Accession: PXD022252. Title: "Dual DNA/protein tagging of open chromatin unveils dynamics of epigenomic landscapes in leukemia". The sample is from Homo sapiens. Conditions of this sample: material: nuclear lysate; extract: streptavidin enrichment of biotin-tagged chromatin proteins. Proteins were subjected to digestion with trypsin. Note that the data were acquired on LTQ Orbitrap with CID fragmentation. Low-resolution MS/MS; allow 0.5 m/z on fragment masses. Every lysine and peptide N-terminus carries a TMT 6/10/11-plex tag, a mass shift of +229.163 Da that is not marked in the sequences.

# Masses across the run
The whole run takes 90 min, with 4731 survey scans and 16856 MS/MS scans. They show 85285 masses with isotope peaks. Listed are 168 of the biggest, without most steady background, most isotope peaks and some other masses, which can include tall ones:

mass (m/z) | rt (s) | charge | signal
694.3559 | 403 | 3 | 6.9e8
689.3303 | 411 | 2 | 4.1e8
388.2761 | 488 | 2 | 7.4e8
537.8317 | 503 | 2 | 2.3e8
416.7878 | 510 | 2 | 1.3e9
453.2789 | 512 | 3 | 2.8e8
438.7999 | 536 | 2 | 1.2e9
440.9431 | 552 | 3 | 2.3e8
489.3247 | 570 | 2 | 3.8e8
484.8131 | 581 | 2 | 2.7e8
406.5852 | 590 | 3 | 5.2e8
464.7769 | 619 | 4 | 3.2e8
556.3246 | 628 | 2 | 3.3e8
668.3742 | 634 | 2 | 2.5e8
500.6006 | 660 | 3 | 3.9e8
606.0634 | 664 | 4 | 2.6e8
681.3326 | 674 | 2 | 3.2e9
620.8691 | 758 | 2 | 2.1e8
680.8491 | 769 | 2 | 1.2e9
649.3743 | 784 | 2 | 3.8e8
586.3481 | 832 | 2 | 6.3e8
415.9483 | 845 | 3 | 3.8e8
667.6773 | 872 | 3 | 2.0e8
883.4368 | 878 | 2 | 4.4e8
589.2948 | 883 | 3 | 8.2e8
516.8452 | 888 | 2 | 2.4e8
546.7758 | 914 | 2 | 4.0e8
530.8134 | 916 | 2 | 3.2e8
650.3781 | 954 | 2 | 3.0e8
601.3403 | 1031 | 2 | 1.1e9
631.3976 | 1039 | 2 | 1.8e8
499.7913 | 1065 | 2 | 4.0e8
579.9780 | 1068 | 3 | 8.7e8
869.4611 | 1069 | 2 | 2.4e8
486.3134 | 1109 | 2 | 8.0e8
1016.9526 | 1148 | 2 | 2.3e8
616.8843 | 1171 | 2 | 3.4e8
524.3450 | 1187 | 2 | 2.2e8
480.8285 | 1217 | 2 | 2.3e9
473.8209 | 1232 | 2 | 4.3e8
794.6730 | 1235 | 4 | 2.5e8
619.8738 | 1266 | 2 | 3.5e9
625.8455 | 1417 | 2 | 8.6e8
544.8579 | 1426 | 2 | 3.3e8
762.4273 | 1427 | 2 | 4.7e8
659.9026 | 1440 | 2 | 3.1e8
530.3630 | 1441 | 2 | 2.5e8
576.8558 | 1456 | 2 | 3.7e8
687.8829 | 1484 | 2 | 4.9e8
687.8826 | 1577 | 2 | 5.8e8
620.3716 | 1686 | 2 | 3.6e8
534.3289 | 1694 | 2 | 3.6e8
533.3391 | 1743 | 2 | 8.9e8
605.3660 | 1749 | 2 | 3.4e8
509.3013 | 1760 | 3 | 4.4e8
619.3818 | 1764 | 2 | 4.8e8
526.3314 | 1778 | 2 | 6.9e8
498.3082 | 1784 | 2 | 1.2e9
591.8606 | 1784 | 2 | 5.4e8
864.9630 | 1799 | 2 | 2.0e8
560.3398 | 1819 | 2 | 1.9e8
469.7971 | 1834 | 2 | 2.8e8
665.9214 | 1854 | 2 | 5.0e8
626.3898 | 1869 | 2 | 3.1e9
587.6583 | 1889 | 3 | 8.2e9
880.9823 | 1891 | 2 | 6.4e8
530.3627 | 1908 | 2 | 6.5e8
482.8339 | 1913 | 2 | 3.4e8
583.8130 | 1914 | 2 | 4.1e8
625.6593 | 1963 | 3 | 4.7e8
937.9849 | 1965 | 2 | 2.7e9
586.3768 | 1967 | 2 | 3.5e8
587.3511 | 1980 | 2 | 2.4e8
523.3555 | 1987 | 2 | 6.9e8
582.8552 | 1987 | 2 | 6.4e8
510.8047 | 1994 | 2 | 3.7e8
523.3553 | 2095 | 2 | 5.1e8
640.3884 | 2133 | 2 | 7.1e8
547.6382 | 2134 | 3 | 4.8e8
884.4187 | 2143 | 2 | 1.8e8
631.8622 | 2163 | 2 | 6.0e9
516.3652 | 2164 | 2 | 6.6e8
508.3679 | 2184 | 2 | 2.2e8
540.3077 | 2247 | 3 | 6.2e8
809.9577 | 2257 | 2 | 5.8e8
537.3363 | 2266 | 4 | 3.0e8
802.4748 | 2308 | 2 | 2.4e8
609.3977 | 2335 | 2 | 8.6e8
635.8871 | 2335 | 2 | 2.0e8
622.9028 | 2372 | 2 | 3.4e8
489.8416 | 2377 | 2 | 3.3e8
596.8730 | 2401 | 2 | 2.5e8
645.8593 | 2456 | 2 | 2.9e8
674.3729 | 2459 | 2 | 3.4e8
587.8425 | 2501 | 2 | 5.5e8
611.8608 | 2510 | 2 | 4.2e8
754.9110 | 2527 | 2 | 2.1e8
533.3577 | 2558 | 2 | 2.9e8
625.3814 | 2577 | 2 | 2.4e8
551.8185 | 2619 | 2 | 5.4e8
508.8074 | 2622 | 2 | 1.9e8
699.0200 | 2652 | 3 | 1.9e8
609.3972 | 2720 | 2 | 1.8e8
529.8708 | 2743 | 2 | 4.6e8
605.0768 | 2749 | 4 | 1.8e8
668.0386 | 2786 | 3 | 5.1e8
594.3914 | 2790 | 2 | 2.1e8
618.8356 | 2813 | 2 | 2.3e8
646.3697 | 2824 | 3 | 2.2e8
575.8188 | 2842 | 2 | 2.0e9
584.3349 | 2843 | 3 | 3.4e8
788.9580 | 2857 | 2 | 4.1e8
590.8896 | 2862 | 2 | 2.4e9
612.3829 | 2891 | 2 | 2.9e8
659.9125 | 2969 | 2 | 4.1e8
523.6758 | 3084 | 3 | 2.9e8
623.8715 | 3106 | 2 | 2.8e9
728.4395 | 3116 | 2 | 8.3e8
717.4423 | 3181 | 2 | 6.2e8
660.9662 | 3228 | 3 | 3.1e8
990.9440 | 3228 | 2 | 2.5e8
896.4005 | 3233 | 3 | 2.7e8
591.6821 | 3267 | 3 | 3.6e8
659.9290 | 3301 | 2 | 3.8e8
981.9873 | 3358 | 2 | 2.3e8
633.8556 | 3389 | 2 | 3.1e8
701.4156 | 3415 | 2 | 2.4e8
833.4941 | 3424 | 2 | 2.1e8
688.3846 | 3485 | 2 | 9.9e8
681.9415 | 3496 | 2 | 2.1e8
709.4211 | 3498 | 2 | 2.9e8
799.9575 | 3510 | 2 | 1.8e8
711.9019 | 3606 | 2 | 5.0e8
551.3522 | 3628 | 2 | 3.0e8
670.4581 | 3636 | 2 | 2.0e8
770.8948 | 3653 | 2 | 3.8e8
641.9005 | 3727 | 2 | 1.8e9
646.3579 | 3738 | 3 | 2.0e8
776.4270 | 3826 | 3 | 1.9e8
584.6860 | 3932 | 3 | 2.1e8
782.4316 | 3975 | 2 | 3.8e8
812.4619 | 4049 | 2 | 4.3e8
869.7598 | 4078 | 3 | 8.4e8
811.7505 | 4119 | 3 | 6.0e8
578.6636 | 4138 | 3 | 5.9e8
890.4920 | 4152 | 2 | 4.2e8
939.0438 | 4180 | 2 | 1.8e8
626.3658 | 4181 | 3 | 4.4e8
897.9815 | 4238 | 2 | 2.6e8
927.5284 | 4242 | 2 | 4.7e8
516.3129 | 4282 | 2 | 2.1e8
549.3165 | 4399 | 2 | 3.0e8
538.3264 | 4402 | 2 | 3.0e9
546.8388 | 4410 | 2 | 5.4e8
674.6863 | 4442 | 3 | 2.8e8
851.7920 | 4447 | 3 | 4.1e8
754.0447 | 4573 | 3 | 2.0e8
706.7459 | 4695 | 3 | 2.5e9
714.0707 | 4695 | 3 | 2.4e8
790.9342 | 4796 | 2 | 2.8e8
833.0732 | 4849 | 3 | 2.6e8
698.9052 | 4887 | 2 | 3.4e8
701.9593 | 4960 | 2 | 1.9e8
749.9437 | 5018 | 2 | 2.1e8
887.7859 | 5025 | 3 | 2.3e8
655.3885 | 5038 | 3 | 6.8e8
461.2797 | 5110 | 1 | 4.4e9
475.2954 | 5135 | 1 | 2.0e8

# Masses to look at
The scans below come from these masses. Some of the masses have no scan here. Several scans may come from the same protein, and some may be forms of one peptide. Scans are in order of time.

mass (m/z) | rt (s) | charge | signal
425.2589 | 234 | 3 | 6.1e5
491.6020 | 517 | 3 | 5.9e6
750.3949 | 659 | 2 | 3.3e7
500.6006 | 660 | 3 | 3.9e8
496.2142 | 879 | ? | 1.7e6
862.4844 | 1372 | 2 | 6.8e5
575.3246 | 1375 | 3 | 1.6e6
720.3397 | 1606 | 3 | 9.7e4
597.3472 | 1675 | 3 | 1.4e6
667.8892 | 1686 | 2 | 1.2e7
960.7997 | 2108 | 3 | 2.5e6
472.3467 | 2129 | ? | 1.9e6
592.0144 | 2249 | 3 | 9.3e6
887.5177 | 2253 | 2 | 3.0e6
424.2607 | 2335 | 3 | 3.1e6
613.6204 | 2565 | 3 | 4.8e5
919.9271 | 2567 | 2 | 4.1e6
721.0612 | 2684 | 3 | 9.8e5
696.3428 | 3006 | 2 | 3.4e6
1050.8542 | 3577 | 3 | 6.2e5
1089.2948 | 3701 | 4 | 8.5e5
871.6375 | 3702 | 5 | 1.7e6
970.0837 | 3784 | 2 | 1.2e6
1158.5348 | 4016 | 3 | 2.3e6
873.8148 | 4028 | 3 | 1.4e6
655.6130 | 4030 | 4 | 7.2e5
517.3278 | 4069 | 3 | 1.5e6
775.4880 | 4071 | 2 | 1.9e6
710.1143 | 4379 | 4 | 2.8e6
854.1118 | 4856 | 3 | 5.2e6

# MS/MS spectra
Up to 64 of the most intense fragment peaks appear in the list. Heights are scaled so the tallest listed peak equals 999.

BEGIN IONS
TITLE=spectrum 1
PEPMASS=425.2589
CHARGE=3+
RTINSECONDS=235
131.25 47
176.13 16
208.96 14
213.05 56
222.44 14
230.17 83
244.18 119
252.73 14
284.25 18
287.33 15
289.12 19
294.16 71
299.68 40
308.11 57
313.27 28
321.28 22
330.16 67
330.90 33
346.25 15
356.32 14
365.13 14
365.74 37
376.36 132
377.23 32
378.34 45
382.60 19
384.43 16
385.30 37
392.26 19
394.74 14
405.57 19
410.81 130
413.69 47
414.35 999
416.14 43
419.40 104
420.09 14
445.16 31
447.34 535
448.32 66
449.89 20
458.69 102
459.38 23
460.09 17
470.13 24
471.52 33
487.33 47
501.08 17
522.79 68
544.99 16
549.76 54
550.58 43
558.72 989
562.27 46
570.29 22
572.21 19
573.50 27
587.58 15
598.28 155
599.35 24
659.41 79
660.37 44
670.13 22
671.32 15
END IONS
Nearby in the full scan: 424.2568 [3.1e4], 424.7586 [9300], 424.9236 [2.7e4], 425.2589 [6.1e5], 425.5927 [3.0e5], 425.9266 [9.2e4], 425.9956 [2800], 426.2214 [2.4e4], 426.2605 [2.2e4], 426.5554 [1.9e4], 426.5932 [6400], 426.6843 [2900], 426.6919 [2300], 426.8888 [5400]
Interpreted peaks:
b2++	244.18
y1	376.36
y1 isotope	377.23
b5++	414.35
parent-H2O+++	419.40
y2	447.34
y2 isotope	448.32
b6++	449.89
a2	459.38
b2	487.33
y3	562.27
b3-NH3	598.28
b3-NH3 isotope	599.35
y4	659.41
y4 isotope	660.37
Sequence: TRQPDAK
Estimated confidence: 99%
From: DNA replication licensing factor MCM3 (MCM3, P25205)

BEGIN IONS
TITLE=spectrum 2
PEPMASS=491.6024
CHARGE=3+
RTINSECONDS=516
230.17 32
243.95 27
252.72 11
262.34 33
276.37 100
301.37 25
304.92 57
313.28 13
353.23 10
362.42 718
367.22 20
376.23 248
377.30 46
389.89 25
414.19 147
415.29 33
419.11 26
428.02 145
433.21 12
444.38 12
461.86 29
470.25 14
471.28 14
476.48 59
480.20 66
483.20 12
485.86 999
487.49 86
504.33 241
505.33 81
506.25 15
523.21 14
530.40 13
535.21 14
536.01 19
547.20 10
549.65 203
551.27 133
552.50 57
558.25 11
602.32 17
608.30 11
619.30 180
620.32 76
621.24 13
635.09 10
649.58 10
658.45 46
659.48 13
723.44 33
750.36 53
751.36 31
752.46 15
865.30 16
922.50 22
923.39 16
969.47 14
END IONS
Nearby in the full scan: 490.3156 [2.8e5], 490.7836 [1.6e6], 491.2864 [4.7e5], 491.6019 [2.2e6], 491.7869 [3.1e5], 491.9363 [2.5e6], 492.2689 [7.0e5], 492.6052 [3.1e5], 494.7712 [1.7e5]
Interpreted peaks:
b3++	276.37
b4++	304.92
b5++	362.42
y1	376.23
y1 isotope	377.30
b2	414.19
b2 isotope	415.29
b6++	428.02
y6++	461.86
parent-H2O+++	485.86
y2	504.33
y2 isotope	505.33
b8++	549.65
b3	551.27
y3	619.30
y3 isotope	620.32
b5	723.44
y4	750.36
y4 isotope	751.36
y6	922.50
y6 isotope	923.39
b7	969.47
Sequence: ALHGDMDQK
Estimated confidence: 99%
From: Eukaryotic initiation factor 4A-II (EIF4A2, Q14240)

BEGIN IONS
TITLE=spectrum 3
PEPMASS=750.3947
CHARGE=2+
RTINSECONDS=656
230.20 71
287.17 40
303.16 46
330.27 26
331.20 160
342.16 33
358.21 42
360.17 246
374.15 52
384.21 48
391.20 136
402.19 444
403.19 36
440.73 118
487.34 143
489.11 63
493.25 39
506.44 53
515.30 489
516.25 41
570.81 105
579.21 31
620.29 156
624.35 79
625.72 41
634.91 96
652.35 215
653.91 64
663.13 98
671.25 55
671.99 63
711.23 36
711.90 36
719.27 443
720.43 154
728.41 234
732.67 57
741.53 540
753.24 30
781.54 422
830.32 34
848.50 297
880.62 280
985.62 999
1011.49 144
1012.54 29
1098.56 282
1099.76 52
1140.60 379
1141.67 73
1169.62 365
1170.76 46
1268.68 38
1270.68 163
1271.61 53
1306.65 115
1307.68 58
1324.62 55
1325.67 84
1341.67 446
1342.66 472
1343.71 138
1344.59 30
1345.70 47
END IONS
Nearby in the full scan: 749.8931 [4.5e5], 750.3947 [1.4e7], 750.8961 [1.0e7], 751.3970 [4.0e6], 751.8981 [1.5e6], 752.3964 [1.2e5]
Interpreted peaks:
a1	303.16
b1	331.20
y3-H2O	342.16
y3	360.17
a2	374.15
b2-H2O	384.21
b5++	391.20
b2	402.19
b2 isotope	403.19
b6++	440.73
a3	487.34
y4	489.11
y8++	493.25
b3	515.30
b3 isotope	516.25
b8++	570.81
y5	620.29
a4	624.35
b9++	634.91
b4	652.35
y6	719.27
y6 isotope	720.43
parent-H2O++	741.53
b5	781.54
y7-H2O	830.32
y7	848.50
b6	880.62
y8	985.62
b7	1011.49
b7 isotope	1012.54
y9	1098.56
y9 isotope	1099.76
b8	1140.60
b8 isotope	1141.67
y10	1169.62
y10 isotope	1170.76
b9	1268.68
b10	1325.67
Sequence: TAIHEVMEQGR
Estimated confidence: 99%
From: DNA replication licensing factor MCM3 (MCM3, P25205)

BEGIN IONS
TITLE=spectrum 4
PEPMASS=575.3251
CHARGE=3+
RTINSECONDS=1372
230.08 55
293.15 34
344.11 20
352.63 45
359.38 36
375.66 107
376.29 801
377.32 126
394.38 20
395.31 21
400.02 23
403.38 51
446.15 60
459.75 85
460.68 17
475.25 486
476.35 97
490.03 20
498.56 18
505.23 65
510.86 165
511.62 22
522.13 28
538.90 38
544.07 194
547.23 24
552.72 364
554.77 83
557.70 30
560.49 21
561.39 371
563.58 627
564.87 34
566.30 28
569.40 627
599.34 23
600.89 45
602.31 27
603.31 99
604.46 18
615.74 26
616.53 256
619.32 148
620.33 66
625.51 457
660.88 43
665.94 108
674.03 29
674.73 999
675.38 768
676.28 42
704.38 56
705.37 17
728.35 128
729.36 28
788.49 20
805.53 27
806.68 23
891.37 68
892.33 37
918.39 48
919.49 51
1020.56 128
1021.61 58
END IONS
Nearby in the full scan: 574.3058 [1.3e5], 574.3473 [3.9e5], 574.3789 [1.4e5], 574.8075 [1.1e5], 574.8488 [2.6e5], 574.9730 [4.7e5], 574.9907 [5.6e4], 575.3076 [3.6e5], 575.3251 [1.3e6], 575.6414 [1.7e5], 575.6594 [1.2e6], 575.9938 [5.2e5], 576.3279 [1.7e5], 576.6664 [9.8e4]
Interpreted peaks:
y4++	352.63
y1	376.29
y1 isotope	377.32
b6++	446.15
y2	475.25
y2 isotope	476.35
b7++	510.86
y7-NH3++ or y7-H2O++	554.77
b8++	561.39
y7++	563.58
parent-H2O+++	569.40
b4	599.34
y3	603.31
y3 isotope	604.46
b9-H2O++	616.53
b9++	625.51
b10-H2O++	665.94
b10++	674.73
y4	704.38
y4 isotope	705.37
b5	728.35
b5 isotope	729.36
b6	891.37
b6 isotope	892.33
b7	1020.56
b7 isotope	1021.61
Sequence: GLQAEYETQVK
Estimated confidence: 99%
From: Rho GTPase-activating protein 4 (ARHGAP4, P98171)

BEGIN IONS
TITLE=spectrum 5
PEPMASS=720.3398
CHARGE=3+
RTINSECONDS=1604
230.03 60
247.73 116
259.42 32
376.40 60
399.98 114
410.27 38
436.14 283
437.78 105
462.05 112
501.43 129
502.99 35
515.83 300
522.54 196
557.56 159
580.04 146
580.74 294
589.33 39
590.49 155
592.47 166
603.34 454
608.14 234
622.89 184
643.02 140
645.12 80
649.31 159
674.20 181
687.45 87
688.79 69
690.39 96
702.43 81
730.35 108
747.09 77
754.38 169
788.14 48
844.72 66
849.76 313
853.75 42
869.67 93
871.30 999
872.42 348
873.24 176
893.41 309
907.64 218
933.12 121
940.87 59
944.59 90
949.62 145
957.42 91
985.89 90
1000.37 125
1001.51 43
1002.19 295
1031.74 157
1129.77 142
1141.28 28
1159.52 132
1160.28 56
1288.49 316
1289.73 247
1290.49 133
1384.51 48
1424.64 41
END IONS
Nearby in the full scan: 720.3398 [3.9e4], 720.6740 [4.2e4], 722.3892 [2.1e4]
Interpreted peaks:
y8++	436.14
y4	462.05
b8++	580.74
y5	590.49
b3	603.34
b9++	645.12
y11-H2O++	649.31
y6	687.45
y13++	730.35
b13++	849.76
y8	871.30
y8 isotope	872.42
b15++	949.62
y9	1000.37
y9 isotope	1001.51
y10	1129.77
b8	1159.52
b9	1288.49
Sequence: DEEPSGWEEPSPQSISR
Estimated confidence: 99%
From: Trinucleotide repeat-containing gene 6B protein (TNRC6B, Q9UPQ9)

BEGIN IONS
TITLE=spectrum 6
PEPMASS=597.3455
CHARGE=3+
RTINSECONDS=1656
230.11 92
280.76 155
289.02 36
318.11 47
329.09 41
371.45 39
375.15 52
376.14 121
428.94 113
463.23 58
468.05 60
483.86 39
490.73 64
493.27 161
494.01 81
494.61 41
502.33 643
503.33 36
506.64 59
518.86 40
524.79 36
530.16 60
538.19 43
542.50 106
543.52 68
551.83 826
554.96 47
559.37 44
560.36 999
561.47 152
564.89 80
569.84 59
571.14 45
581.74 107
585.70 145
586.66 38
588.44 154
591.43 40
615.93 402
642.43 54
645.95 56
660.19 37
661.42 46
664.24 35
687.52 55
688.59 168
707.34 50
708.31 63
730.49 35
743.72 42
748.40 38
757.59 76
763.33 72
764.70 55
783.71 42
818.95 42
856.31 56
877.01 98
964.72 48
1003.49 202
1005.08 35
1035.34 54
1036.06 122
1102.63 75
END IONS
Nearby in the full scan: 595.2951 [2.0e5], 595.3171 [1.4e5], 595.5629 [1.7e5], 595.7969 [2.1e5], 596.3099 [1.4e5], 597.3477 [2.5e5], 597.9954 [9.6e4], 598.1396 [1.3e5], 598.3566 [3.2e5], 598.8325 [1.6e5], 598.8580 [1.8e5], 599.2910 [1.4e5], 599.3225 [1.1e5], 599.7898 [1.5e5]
Interpreted peaks:
y3++	280.76
y1	376.14
b7++	428.94
y2	463.23
b8-H2O++	493.27
b8++	502.33
b9++	551.83
y3	560.36
y3 isotope	561.47
b10++	615.93
y10++	645.95
y4	688.59
b6	757.59
b8	1003.49
b9	1102.63
Sequence: VNGASVVM[+15.9949]VQPSK
Estimated confidence: 99%
From: Zinc finger protein 687 (ZNF687, Q8N1G0)

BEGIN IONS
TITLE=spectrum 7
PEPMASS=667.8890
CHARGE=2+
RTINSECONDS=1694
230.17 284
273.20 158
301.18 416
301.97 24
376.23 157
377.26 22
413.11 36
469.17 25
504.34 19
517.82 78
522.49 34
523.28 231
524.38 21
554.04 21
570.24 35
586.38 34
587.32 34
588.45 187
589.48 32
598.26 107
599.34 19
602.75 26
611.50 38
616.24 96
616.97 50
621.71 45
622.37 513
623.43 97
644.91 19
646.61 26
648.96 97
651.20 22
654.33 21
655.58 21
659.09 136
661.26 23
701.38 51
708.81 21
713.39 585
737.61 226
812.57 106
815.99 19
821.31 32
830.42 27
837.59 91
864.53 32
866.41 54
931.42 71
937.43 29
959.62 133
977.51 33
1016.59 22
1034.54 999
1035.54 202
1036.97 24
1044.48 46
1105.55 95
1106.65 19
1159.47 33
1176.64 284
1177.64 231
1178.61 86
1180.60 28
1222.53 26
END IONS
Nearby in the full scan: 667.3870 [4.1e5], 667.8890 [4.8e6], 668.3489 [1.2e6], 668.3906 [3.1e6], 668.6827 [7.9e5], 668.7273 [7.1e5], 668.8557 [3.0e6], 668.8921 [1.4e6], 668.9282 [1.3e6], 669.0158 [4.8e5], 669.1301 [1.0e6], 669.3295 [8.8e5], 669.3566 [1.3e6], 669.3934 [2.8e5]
Interpreted peaks:
a1	273.20
b1	301.18
y1	376.23
y1 isotope	377.26
y7++	517.82
y2	523.28
y2 isotope	524.38
b4	598.26
b4 isotope	599.34
y3	622.37
y3 isotope	623.43
parent-H2O++	659.09
b5	713.39
y4	737.61
b6	812.57
y5	866.41
y6	937.43
b7	959.62
y7-H2O	1016.59
y7	1034.54
y7 isotope	1035.54
Sequence: APAEDVFK
Estimated confidence: 99%
From: RNA-binding protein 6 (RBM6, P78332)

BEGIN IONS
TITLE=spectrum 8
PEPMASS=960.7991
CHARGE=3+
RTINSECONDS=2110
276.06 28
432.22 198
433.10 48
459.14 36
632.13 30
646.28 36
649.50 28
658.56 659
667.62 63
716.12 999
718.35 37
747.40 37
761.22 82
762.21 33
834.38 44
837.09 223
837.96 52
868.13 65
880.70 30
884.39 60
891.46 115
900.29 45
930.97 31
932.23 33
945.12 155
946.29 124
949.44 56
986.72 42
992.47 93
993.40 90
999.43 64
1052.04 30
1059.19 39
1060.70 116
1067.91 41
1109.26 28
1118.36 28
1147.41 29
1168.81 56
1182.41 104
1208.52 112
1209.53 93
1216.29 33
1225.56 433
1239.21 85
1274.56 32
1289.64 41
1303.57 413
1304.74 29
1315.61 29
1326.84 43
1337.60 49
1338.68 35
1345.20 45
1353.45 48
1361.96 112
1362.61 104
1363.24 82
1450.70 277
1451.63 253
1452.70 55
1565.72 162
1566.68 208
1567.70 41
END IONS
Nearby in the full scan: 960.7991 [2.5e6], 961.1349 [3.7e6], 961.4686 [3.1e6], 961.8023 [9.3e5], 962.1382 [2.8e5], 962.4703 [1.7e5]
Interpreted peaks:
y2	276.06
b2	432.22
b2 isotope	433.10
y6	646.28
b10++	658.56
b11++	716.12
y7	747.40
y8	834.38
b13++	837.09
y9	891.46
b15++	945.12
y10	992.47
y20++	1060.70
y22++	1168.81
b21++	1182.41
y12	1208.52
y12 isotope	1209.53
y23++	1225.56
b23++	1303.57
b10	1315.61
y13	1337.60
y13 isotope	1338.68
y14	1450.70
y14 isotope	1451.63
y15	1565.72
Sequence: SDISERPSVDDIESETGSTGALETR
Estimated confidence: 99%
From: Phospholipid transfer protein C2CD2L (C2CD2L, O14523)

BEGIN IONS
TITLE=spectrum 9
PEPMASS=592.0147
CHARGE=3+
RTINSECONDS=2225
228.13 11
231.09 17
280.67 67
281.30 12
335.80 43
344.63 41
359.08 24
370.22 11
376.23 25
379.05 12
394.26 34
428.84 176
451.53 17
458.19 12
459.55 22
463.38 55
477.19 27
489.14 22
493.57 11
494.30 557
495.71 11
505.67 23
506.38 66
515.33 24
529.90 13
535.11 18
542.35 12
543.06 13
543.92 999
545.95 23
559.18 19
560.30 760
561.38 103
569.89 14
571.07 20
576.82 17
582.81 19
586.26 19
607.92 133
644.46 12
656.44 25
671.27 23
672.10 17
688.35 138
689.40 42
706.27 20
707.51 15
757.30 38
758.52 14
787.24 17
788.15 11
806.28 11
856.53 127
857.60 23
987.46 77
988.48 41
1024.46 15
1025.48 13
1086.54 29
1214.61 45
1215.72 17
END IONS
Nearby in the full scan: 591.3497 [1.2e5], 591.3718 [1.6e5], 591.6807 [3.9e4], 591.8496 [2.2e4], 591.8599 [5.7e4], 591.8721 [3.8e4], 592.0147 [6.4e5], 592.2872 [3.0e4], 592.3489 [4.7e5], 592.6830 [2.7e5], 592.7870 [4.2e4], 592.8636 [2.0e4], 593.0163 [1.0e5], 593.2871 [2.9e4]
Relative to scan 6, the neutral mass is about 15.99 Da lighter. Shared peaks include that scan's b6, b7++, y1, y2, y3, y3++ and y4. Moved by the same mass, divided by the ion's charge: that scan's b8 to 987.46, b8++ to 494.30, b9 to 1086.54, b9++ to 543.92, b10++ to 607.92.
Interpreted peaks:
y3++	280.67
y4++	344.63
y1	376.23
y5++	394.26
b7++	428.84
y2	463.38
b8++	494.30
b9++	543.92
y3	560.30
y3 isotope	561.38
b10++	607.92
b11++	656.44
y4-NH3	671.27
y4	688.35
y4 isotope	689.40
b6	757.30
b7	856.53
b7 isotope	857.60
b8	987.46
b8 isotope	988.48
b9	1086.54
b10	1214.61
b10 isotope	1215.72
Sequence: VNGASVVMVQPSK
Estimated confidence: 99%
From: Zinc finger protein 687 (ZNF687, Q8N1G0)

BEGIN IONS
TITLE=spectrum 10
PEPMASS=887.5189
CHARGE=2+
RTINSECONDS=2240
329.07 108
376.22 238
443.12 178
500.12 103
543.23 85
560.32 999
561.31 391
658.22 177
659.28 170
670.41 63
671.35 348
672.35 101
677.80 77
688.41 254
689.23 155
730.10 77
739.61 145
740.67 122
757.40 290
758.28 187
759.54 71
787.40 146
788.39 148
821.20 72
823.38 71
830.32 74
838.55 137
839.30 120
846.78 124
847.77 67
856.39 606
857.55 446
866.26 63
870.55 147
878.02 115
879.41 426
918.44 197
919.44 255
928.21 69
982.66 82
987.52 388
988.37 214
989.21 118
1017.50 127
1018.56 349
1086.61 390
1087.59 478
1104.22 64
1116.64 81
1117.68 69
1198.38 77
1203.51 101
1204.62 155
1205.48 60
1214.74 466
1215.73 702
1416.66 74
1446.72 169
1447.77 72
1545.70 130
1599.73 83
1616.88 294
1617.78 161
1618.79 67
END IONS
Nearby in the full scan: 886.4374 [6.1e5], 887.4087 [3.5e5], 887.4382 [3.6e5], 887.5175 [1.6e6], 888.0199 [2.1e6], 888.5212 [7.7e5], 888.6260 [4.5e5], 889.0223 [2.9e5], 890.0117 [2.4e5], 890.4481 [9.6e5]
Same neutral mass as scan 9, at another charge and at about the same time. Shared peaks include scan 9's b6, b7, b8, b9, b10, y1, y3 and y4.
Interpreted peaks:
b1	329.07
y1	376.22
b2	443.12
b3	500.12
a4 or y3-NH3	543.23
y3	560.32
y3 isotope	561.31
b5	658.22
y4-H2O	670.41
y4-NH3	671.35
y4-NH3 isotope	672.35
y4	688.41
b6	757.40
y5	787.40
b7-H2O	838.55
b7	856.39
parent-NH3++	879.41
y6	918.44
b8	987.52
b8 isotope	988.37
y7	1017.50
b9	1086.61
y8	1116.64
y8 isotope	1117.68
y9	1203.51
b10	1214.74
Sequence: VNGASVVMVQPSK
Estimated confidence: 99%
From: Zinc finger protein 687 (ZNF687, Q8N1G0)

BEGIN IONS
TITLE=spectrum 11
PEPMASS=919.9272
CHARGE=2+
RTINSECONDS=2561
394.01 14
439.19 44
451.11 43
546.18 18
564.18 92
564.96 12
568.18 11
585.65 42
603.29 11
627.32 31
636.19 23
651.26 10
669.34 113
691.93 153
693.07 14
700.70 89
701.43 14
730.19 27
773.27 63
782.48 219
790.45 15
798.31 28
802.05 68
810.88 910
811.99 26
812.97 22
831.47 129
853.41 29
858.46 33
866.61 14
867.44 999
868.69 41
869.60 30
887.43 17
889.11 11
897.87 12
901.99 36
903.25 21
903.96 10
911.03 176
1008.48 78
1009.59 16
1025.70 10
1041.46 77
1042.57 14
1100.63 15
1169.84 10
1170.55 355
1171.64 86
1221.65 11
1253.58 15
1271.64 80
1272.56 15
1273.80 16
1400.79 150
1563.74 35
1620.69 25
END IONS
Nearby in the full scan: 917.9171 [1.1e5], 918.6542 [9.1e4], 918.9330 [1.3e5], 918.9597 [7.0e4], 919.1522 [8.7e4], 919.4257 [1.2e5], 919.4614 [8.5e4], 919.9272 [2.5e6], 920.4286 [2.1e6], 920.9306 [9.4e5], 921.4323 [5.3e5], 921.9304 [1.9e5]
Interpreted peaks:
y4	439.19
b3	603.29
y6	669.34
y7	798.31
b5	831.47
parent-H2O++	911.03
y9	1008.48
y9 isotope	1009.59
b7	1041.46
b7 isotope	1042.57
b8	1170.55
b8 isotope	1171.64
b9-H2O	1253.58
b9	1271.64
b9 isotope	1272.56
b10	1400.79
b11	1563.74
b12	1620.69
Sequence: DEENNPLETEYGLS
Estimated confidence: 99%
From: DNA replication licensing factor MCM3 (MCM3, P25205)

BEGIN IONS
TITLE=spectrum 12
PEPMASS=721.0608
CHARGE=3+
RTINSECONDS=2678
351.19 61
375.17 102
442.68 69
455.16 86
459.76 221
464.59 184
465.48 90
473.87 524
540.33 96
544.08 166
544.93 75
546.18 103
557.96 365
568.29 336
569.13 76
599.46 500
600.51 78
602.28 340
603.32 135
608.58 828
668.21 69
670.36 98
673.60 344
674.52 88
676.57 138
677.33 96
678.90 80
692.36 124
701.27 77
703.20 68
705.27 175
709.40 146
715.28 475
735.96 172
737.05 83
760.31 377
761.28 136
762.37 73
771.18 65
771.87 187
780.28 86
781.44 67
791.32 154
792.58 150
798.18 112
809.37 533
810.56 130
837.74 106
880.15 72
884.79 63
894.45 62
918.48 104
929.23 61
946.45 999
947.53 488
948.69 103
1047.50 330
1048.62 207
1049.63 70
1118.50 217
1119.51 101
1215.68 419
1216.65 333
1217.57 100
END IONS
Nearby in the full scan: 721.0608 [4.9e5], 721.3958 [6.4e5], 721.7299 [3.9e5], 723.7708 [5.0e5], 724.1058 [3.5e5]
Interpreted peaks:
y3	375.17
b2	455.16
y9++ or b7++	473.87
a3	540.33
b9++	557.96
b3	568.29
b3 isotope	569.13
b10-H2O++ or y12-H2O++	599.46
y6	602.28
y6 isotope	603.32
y12++ or b10++	608.58
b11-H2O++	692.36
b11++	701.27
b5-NH3	705.27
parent-H2O+++	715.28
b12-H2O++	735.96
y8	760.31
y8 isotope	761.28
b13-NH3++ or b13-H2O++	771.87
b13++	780.28
b6-H2O	791.32
b6	809.37
b6 isotope	810.56
b15++	837.74
b16++	894.45
a7 or y18++	918.48
y9 or b7	946.45
y10	1047.50
y10 isotope	1048.62
y11	1118.50
y11 isotope	1119.51
b10 or y12	1215.68
Sequence: PQLPGSHPATWSAGGIISR
Estimated confidence: 99%
From: Tyrosine-protein kinase SYK (SYK, P43405)

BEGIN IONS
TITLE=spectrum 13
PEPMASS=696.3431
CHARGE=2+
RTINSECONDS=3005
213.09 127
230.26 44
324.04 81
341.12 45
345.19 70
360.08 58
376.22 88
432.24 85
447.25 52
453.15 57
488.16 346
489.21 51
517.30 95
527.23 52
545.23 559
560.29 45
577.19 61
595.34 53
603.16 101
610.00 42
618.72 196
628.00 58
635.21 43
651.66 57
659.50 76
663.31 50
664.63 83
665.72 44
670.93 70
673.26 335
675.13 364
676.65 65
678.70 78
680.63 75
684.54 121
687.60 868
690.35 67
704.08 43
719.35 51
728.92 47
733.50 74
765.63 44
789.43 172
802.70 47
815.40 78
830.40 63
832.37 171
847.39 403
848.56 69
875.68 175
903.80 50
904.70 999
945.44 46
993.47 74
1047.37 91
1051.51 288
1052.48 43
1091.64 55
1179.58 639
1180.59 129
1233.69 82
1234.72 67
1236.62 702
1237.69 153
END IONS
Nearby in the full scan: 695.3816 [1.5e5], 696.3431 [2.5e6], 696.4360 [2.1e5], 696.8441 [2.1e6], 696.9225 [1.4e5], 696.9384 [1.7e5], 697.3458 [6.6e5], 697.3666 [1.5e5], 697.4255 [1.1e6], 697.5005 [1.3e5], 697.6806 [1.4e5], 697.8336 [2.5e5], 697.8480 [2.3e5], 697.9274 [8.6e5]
Interpreted peaks:
y2	213.09
y3-NH3	324.04
y3	341.12
b1	345.19
b2	432.24
y4	488.16
y4 isotope	489.21
a3	517.30
b3-H2O	527.23
b3	545.23
y5	603.16
parent-H2O++	687.60
b5	789.43
y7-NH3	830.40
y7	847.39
y7 isotope	848.56
y9	1047.37
b7	1051.51
b7 isotope	1052.48
b8	1179.58
b8 isotope	1180.59
b9	1236.62
b9 isotope	1237.69
Sequence: DSLPFDFQGH
Estimated confidence: 99%
From: RNA-binding protein 6 (RBM6, P78332)

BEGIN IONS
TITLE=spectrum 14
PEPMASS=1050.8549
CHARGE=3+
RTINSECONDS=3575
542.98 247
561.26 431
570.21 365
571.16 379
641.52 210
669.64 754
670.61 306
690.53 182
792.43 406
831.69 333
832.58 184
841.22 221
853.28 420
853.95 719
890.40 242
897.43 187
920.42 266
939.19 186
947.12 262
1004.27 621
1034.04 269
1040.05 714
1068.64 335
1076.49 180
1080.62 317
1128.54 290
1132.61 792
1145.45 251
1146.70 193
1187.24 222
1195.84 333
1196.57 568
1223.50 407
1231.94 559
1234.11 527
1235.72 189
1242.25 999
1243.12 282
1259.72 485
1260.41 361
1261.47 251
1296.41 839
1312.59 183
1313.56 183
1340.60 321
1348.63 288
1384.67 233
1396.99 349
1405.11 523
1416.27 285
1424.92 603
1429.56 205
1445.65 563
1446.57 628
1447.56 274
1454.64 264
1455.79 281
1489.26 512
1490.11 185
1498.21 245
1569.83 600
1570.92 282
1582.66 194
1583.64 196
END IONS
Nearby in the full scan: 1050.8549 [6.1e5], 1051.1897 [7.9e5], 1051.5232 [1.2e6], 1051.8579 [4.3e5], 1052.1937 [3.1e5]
Interpreted peaks:
y4	561.26
b3	570.21
a4	641.52
b4	669.64
b4 isotope	670.61
y5	690.53
b14++	853.95
b6	897.43
y9-NH3	1128.54
y9	1145.45
b19++	1195.84
y10	1259.72
b10	1312.59
b10 isotope	1313.56
y24++	1405.11
y11	1445.65
y11 isotope	1446.57
b12	1454.64
b12 isotope	1455.79
y12	1582.66
y12 isotope	1583.64
Sequence: ILNVPMSSQLAANHWNQQQAEQEER
Estimated confidence: 99%
From: Regulator of nonsense transcripts 2 (UPF2, Q9HAU5)

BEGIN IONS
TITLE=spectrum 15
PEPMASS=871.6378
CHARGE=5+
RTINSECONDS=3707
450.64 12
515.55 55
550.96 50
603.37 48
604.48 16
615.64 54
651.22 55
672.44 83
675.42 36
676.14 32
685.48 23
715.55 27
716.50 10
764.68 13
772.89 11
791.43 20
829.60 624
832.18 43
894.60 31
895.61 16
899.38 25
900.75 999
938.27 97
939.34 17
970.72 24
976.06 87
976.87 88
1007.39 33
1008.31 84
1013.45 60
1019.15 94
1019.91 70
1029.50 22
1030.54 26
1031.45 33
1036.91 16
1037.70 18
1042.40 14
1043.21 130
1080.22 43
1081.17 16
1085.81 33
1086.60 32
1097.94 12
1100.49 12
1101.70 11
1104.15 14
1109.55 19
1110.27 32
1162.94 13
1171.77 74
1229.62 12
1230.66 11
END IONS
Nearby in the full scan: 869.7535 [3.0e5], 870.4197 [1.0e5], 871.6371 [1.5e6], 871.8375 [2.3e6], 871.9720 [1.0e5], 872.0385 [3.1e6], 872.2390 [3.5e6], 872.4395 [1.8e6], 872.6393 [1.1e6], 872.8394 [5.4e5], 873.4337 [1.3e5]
Interpreted peaks:
b3	603.37
b3 isotope	604.48
y18+++ or a4	672.44
b5	829.60
b6	900.75
y23+++	938.27
y24+++	976.06
y25+++	1019.15
b7	1029.50
Sequence: LLFPEAEAEAENLPDDKPQQPTRPQEQSTGDTMGR
Estimated confidence: 90%
From: Outer kinetochore KNL1 complex subunit ZWINT (ZWINT, O95229)

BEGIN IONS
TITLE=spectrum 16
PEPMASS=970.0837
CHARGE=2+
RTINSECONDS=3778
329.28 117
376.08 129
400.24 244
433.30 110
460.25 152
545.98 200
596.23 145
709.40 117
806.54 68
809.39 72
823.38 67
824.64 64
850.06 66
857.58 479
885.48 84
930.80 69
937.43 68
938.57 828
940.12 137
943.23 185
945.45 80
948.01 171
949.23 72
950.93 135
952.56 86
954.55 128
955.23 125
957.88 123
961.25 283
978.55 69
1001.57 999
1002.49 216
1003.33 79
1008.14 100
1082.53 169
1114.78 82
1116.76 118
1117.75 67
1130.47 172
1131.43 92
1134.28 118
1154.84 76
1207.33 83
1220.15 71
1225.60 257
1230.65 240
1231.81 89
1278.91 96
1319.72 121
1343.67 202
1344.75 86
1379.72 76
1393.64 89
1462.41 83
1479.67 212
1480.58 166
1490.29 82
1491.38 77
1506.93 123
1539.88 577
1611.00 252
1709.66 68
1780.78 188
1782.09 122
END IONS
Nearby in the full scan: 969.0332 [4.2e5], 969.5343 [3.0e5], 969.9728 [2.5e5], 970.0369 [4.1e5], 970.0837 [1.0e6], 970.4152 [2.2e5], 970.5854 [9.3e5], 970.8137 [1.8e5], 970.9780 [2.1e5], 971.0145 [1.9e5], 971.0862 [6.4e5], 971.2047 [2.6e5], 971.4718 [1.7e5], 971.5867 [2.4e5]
Interpreted peaks:
b1	329.28
y1	376.08
b2	400.24
y2	433.30
b4	596.23
b5	709.40
b6-NH3	806.54
b6	823.38
y6	857.58
b7	938.57
parent-H2O++	961.25
b8-NH3	978.55
y8	1001.57
y8 isotope	1002.49
b9	1082.53
y9	1116.76
y9 isotope	1117.75
y10	1230.65
y10 isotope	1231.81
y11	1343.67
y11 isotope	1344.75
b12	1393.64
b13	1506.93
y13	1539.88
y14	1611.00
Sequence: VAPVINN[+0.9840]GSPTILGK
Estimated confidence: 98%
From: Metastasis-associated protein MTA1 (MTA1, Q13330)

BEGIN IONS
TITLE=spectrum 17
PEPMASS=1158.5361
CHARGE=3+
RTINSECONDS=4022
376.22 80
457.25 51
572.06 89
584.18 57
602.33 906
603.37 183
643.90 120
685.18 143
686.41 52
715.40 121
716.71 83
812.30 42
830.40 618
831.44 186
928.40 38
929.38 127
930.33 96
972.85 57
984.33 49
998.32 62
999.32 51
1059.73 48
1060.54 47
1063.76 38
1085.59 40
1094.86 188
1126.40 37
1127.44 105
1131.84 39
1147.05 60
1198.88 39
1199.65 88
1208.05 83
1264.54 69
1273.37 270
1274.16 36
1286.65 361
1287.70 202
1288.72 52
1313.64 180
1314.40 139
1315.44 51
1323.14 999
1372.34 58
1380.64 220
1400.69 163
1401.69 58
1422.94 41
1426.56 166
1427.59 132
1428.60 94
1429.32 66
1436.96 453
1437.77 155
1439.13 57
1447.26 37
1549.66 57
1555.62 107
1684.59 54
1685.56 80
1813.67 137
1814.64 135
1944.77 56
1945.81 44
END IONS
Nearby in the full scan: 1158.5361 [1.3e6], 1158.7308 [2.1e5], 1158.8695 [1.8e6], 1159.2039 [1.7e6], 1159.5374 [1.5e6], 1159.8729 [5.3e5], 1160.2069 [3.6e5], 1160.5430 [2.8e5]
Interpreted peaks:
y1	376.22
y3	602.33
y3 isotope	603.37
y9++	643.90
y4	715.40
b7	812.30
y5	830.40
y5 isotope	831.44
y6	929.38
y6 isotope	930.33
b17++	972.85
b9	998.32
b19-H2O++	1085.59
b19++	1094.86
b10	1127.44
b22++	1273.37
y9	1286.65
y9 isotope	1287.70
b23-H2O++ or b12	1313.64
y10	1400.69
y10 isotope	1401.69
b13	1426.56
b13 isotope	1427.59
b25++	1436.96
b14	1555.62
b15	1684.59
b16	1813.67
b16 isotope	1814.64
b17	1944.77
b17 isotope	1945.81
Sequence: AGPGADNGEEGEIEEEMENPEMVDLPEK
Estimated confidence: 99%
From: Metastasis-associated protein MTA1 (MTA1, Q13330)

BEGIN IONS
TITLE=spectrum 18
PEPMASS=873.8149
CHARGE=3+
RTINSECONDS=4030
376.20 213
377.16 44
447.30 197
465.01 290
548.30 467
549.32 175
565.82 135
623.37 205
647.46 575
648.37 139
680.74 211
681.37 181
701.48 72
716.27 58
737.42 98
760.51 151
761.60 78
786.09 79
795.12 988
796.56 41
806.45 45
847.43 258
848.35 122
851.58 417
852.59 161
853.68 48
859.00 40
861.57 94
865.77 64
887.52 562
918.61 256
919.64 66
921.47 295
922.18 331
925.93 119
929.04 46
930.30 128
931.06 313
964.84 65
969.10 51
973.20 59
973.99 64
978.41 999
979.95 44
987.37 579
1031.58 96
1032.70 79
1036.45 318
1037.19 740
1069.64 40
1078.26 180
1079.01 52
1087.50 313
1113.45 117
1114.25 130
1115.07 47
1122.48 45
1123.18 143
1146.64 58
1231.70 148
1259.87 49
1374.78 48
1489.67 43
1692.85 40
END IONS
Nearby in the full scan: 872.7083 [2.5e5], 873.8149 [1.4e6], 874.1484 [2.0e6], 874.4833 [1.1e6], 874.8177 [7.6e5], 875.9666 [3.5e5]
Interpreted peaks:
y1	376.20
y1 isotope	377.16
y2	447.30
b4++	465.01
y3	548.30
y3 isotope	549.32
b6++	565.82
b7++	623.37
y4	647.46
y4 isotope	648.37
b8++	680.74
b9++	737.42
y5	760.51
y5 isotope	761.60
b10-H2O++	786.09
b10++	795.12
b3-NH3	796.56
y6	847.43
y6 isotope	848.35
b11++	851.58
y7	918.61
y7 isotope	919.64
b13-H2O++	921.47
b13++	930.30
b14++	987.37
y8	1031.58
y8 isotope	1032.70
b15++	1036.45
b16-H2O++	1078.26
b16++	1087.50
y9	1146.64
y10	1259.87
y11	1374.78
y12	1489.67
Sequence: EKPDSDDDLDIASLVTAK
Estimated confidence: 99%
From: Leucine zipper protein 1 (LUZP1, Q86V48)

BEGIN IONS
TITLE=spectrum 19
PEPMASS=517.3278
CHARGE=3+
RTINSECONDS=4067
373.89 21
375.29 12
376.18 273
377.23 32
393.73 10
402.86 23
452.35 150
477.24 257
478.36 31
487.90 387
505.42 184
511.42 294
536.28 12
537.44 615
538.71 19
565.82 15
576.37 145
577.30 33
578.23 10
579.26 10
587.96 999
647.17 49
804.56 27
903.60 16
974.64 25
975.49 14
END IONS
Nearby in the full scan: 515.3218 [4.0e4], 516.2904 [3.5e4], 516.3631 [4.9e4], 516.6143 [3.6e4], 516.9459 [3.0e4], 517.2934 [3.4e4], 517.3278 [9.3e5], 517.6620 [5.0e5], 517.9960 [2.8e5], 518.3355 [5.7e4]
Interpreted peaks:
y5++	373.89
y1	376.18
b6++	402.86
b7++	452.35
y2	477.24
y2 isotope	478.36
b8++	487.90
parent-H2O+++	511.42
b9++	537.44
y3	576.37
y3 isotope	577.30
y4	647.17
b6	804.56
b7	903.60
b8	974.64
b8 isotope	975.49
Sequence: FALGSVVAVTK
Estimated confidence: 99%
From: Exosome complex component 10 (EXOSC10, Q01780)

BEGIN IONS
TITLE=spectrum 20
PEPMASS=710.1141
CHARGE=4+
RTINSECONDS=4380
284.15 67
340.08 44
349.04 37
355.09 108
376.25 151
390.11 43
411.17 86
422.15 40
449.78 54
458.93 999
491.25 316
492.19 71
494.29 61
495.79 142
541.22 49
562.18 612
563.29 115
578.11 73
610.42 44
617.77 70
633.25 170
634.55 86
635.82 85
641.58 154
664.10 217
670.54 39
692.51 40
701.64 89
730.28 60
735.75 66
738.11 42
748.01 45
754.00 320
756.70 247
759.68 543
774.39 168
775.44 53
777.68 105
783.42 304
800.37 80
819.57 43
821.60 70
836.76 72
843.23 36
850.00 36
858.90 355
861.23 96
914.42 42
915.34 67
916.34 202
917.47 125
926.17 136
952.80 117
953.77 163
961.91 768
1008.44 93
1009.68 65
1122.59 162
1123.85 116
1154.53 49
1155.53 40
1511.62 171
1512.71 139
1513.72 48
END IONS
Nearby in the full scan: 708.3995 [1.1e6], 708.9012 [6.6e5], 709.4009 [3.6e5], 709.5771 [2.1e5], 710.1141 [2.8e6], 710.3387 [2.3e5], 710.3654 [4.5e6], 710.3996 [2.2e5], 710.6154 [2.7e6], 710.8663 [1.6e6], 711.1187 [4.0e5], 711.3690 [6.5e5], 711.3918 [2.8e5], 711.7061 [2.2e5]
Interpreted peaks:
y1	376.25
y6++	458.93
y2	491.25
y2 isotope	492.19
y7++	494.29
y3	562.18
y3 isotope	563.29
y4	633.25
y10++	664.10
b11++	756.70
b5	774.39
b5 isotope	775.44
y5	819.57
b6-H2O	843.23
y13++	858.90
b6	861.23
y14++	915.34
y6	916.34
y6 isotope	917.47
b14++	926.17
b15++	961.91
b7	1008.44
b8	1122.59
y18-H2O++ or y18-NH3++	1123.85
b11	1511.62
b11 isotope	1512.71
Sequence: QESTVSFNPYEPELAPWAADK
Estimated confidence: 99%
From: Tyrosine-protein kinase SYK (SYK, P43405)

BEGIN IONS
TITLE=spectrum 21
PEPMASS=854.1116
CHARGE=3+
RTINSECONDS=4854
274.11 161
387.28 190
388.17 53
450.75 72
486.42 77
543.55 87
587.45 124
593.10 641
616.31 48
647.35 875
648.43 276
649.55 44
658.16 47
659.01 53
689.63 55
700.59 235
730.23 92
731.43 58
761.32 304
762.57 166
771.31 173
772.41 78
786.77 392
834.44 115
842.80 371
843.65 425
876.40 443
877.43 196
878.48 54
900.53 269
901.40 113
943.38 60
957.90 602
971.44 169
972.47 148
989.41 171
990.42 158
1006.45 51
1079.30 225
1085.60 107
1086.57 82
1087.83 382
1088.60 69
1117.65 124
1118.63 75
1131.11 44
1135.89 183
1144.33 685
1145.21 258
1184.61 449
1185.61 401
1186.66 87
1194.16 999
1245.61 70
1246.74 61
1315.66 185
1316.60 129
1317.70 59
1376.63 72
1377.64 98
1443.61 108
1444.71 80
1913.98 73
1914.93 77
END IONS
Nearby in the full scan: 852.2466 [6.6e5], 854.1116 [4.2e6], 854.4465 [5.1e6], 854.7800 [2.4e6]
Interpreted peaks:
y2	274.11
y3	387.28
y3 isotope	388.17
b6++	450.75
b8++	543.55
b3	587.45
y5	647.35
y5 isotope	648.43
y6	761.32
b5	771.31
b5 isotope	772.41
b12++	786.77
b13++	842.80
y7	876.40
y7 isotope	877.43
b6 or b14++	900.53
b15++	957.90
b7	971.44
y8	989.41
b16++	1006.45
b8	1085.60
b8 isotope	1086.57
b17++	1087.83
y9	1117.65
y9 isotope	1118.63
b18++	1144.33
b9	1184.61
b9 isotope	1185.61
y10	1245.61
y10 isotope	1246.74
b10	1315.66
b10 isotope	1316.60
y11	1376.63
b11	1443.61
b11 isotope	1444.71
b15	1913.98
b15 isotope	1914.93
Sequence: DELLAEANVMQQLDNPYIVR
Estimated confidence: 99%
From: Tyrosine-protein kinase SYK (SYK, P43405)

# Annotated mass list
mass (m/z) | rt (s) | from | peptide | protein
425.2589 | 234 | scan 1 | TRQPDAK | MCM3
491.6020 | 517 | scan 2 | ALHGDMDQK | EIF4A2
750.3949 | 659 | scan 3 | TAIHEVMEQGR | MCM3
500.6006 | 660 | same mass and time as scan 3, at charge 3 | TAIHEVMEQGR | MCM3
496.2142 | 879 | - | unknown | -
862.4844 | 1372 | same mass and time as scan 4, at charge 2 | GLQAEYETQVK | ARHGAP4
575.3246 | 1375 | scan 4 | GLQAEYETQVK | ARHGAP4
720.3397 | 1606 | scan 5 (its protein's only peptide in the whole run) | DEEPSGWEEPSPQSISR | TNRC6B (rests on one peptide)
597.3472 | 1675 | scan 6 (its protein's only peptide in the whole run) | VNGASVVM[+15.9949]VQPSK | ZNF687 (rests on one peptide)
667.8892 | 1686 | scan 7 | APAEDVFK | RBM6
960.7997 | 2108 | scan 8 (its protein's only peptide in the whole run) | SDISERPSVDDIESETGSTGALETR | C2CD2L (rests on one peptide)
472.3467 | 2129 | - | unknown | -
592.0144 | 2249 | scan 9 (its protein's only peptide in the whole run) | VNGASVVMVQPSK | ZNF687 (rests on one peptide)
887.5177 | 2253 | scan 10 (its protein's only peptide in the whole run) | VNGASVVMVQPSK | ZNF687 (rests on one peptide)
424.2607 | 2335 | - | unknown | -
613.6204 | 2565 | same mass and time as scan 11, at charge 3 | DEENNPLETEYGLS | MCM3
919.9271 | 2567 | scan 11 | DEENNPLETEYGLS | MCM3
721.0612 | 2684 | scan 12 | PQLPGSHPATWSAGGIISR | SYK
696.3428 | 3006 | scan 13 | DSLPFDFQGH | RBM6
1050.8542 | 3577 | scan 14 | ILNVPMSSQLAANHWNQQQAEQEER | UPF2
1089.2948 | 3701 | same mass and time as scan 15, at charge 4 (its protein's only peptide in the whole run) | LLFPEAEAEAENLPDDKPQQPTRPQEQSTGDTMGR | ZWINT (rests on one peptide)
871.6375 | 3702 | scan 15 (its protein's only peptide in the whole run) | LLFPEAEAEAENLPDDKPQQPTRPQEQSTGDTMGR | ZWINT (rests on one peptide)
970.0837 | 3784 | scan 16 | VAPVINN[+0.9840]GSPTILGK | MTA1
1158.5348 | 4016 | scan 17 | AGPGADNGEEGEIEEEMENPEMVDLPEK | MTA1
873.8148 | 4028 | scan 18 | EKPDSDDDLDIASLVTAK | LUZP1
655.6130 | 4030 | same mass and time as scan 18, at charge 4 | EKPDSDDDLDIASLVTAK | LUZP1
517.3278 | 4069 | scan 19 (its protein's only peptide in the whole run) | FALGSVVAVTK | EXOSC10 (rests on one peptide)
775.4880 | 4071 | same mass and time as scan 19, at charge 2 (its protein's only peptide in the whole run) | FALGSVVAVTK | EXOSC10 (rests on one peptide)
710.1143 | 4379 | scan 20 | QESTVSFNPYEPELAPWAADK | SYK
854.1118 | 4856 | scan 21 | DELLAEANVMQQLDNPYIVR | SYK

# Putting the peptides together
- Scans 1, 3 and 11: 3 peptides of DNA replication licensing factor MCM3 (MCM3, P25205). These scans cover residues 178-191, 420-430 and 694-700 of its 808 residues.
- Scans 7 and 13: 2 peptides of RNA-binding protein 6 (RBM6, P78332). These scans cover residues 51-60 and 872-879 of its 1123 residues.
- Scans 12, 20 and 21: 3 peptides of Tyrosine-protein kinase SYK (SYK, P43405). These scans cover residues 274-292, 314-334 and 415-434 of its 635 residues.
- Scans 16 and 17: 2 peptides of Metastasis-associated protein MTA1 (MTA1, Q13330). These scans cover residues 71-98 and 568-582 of its 715 residues.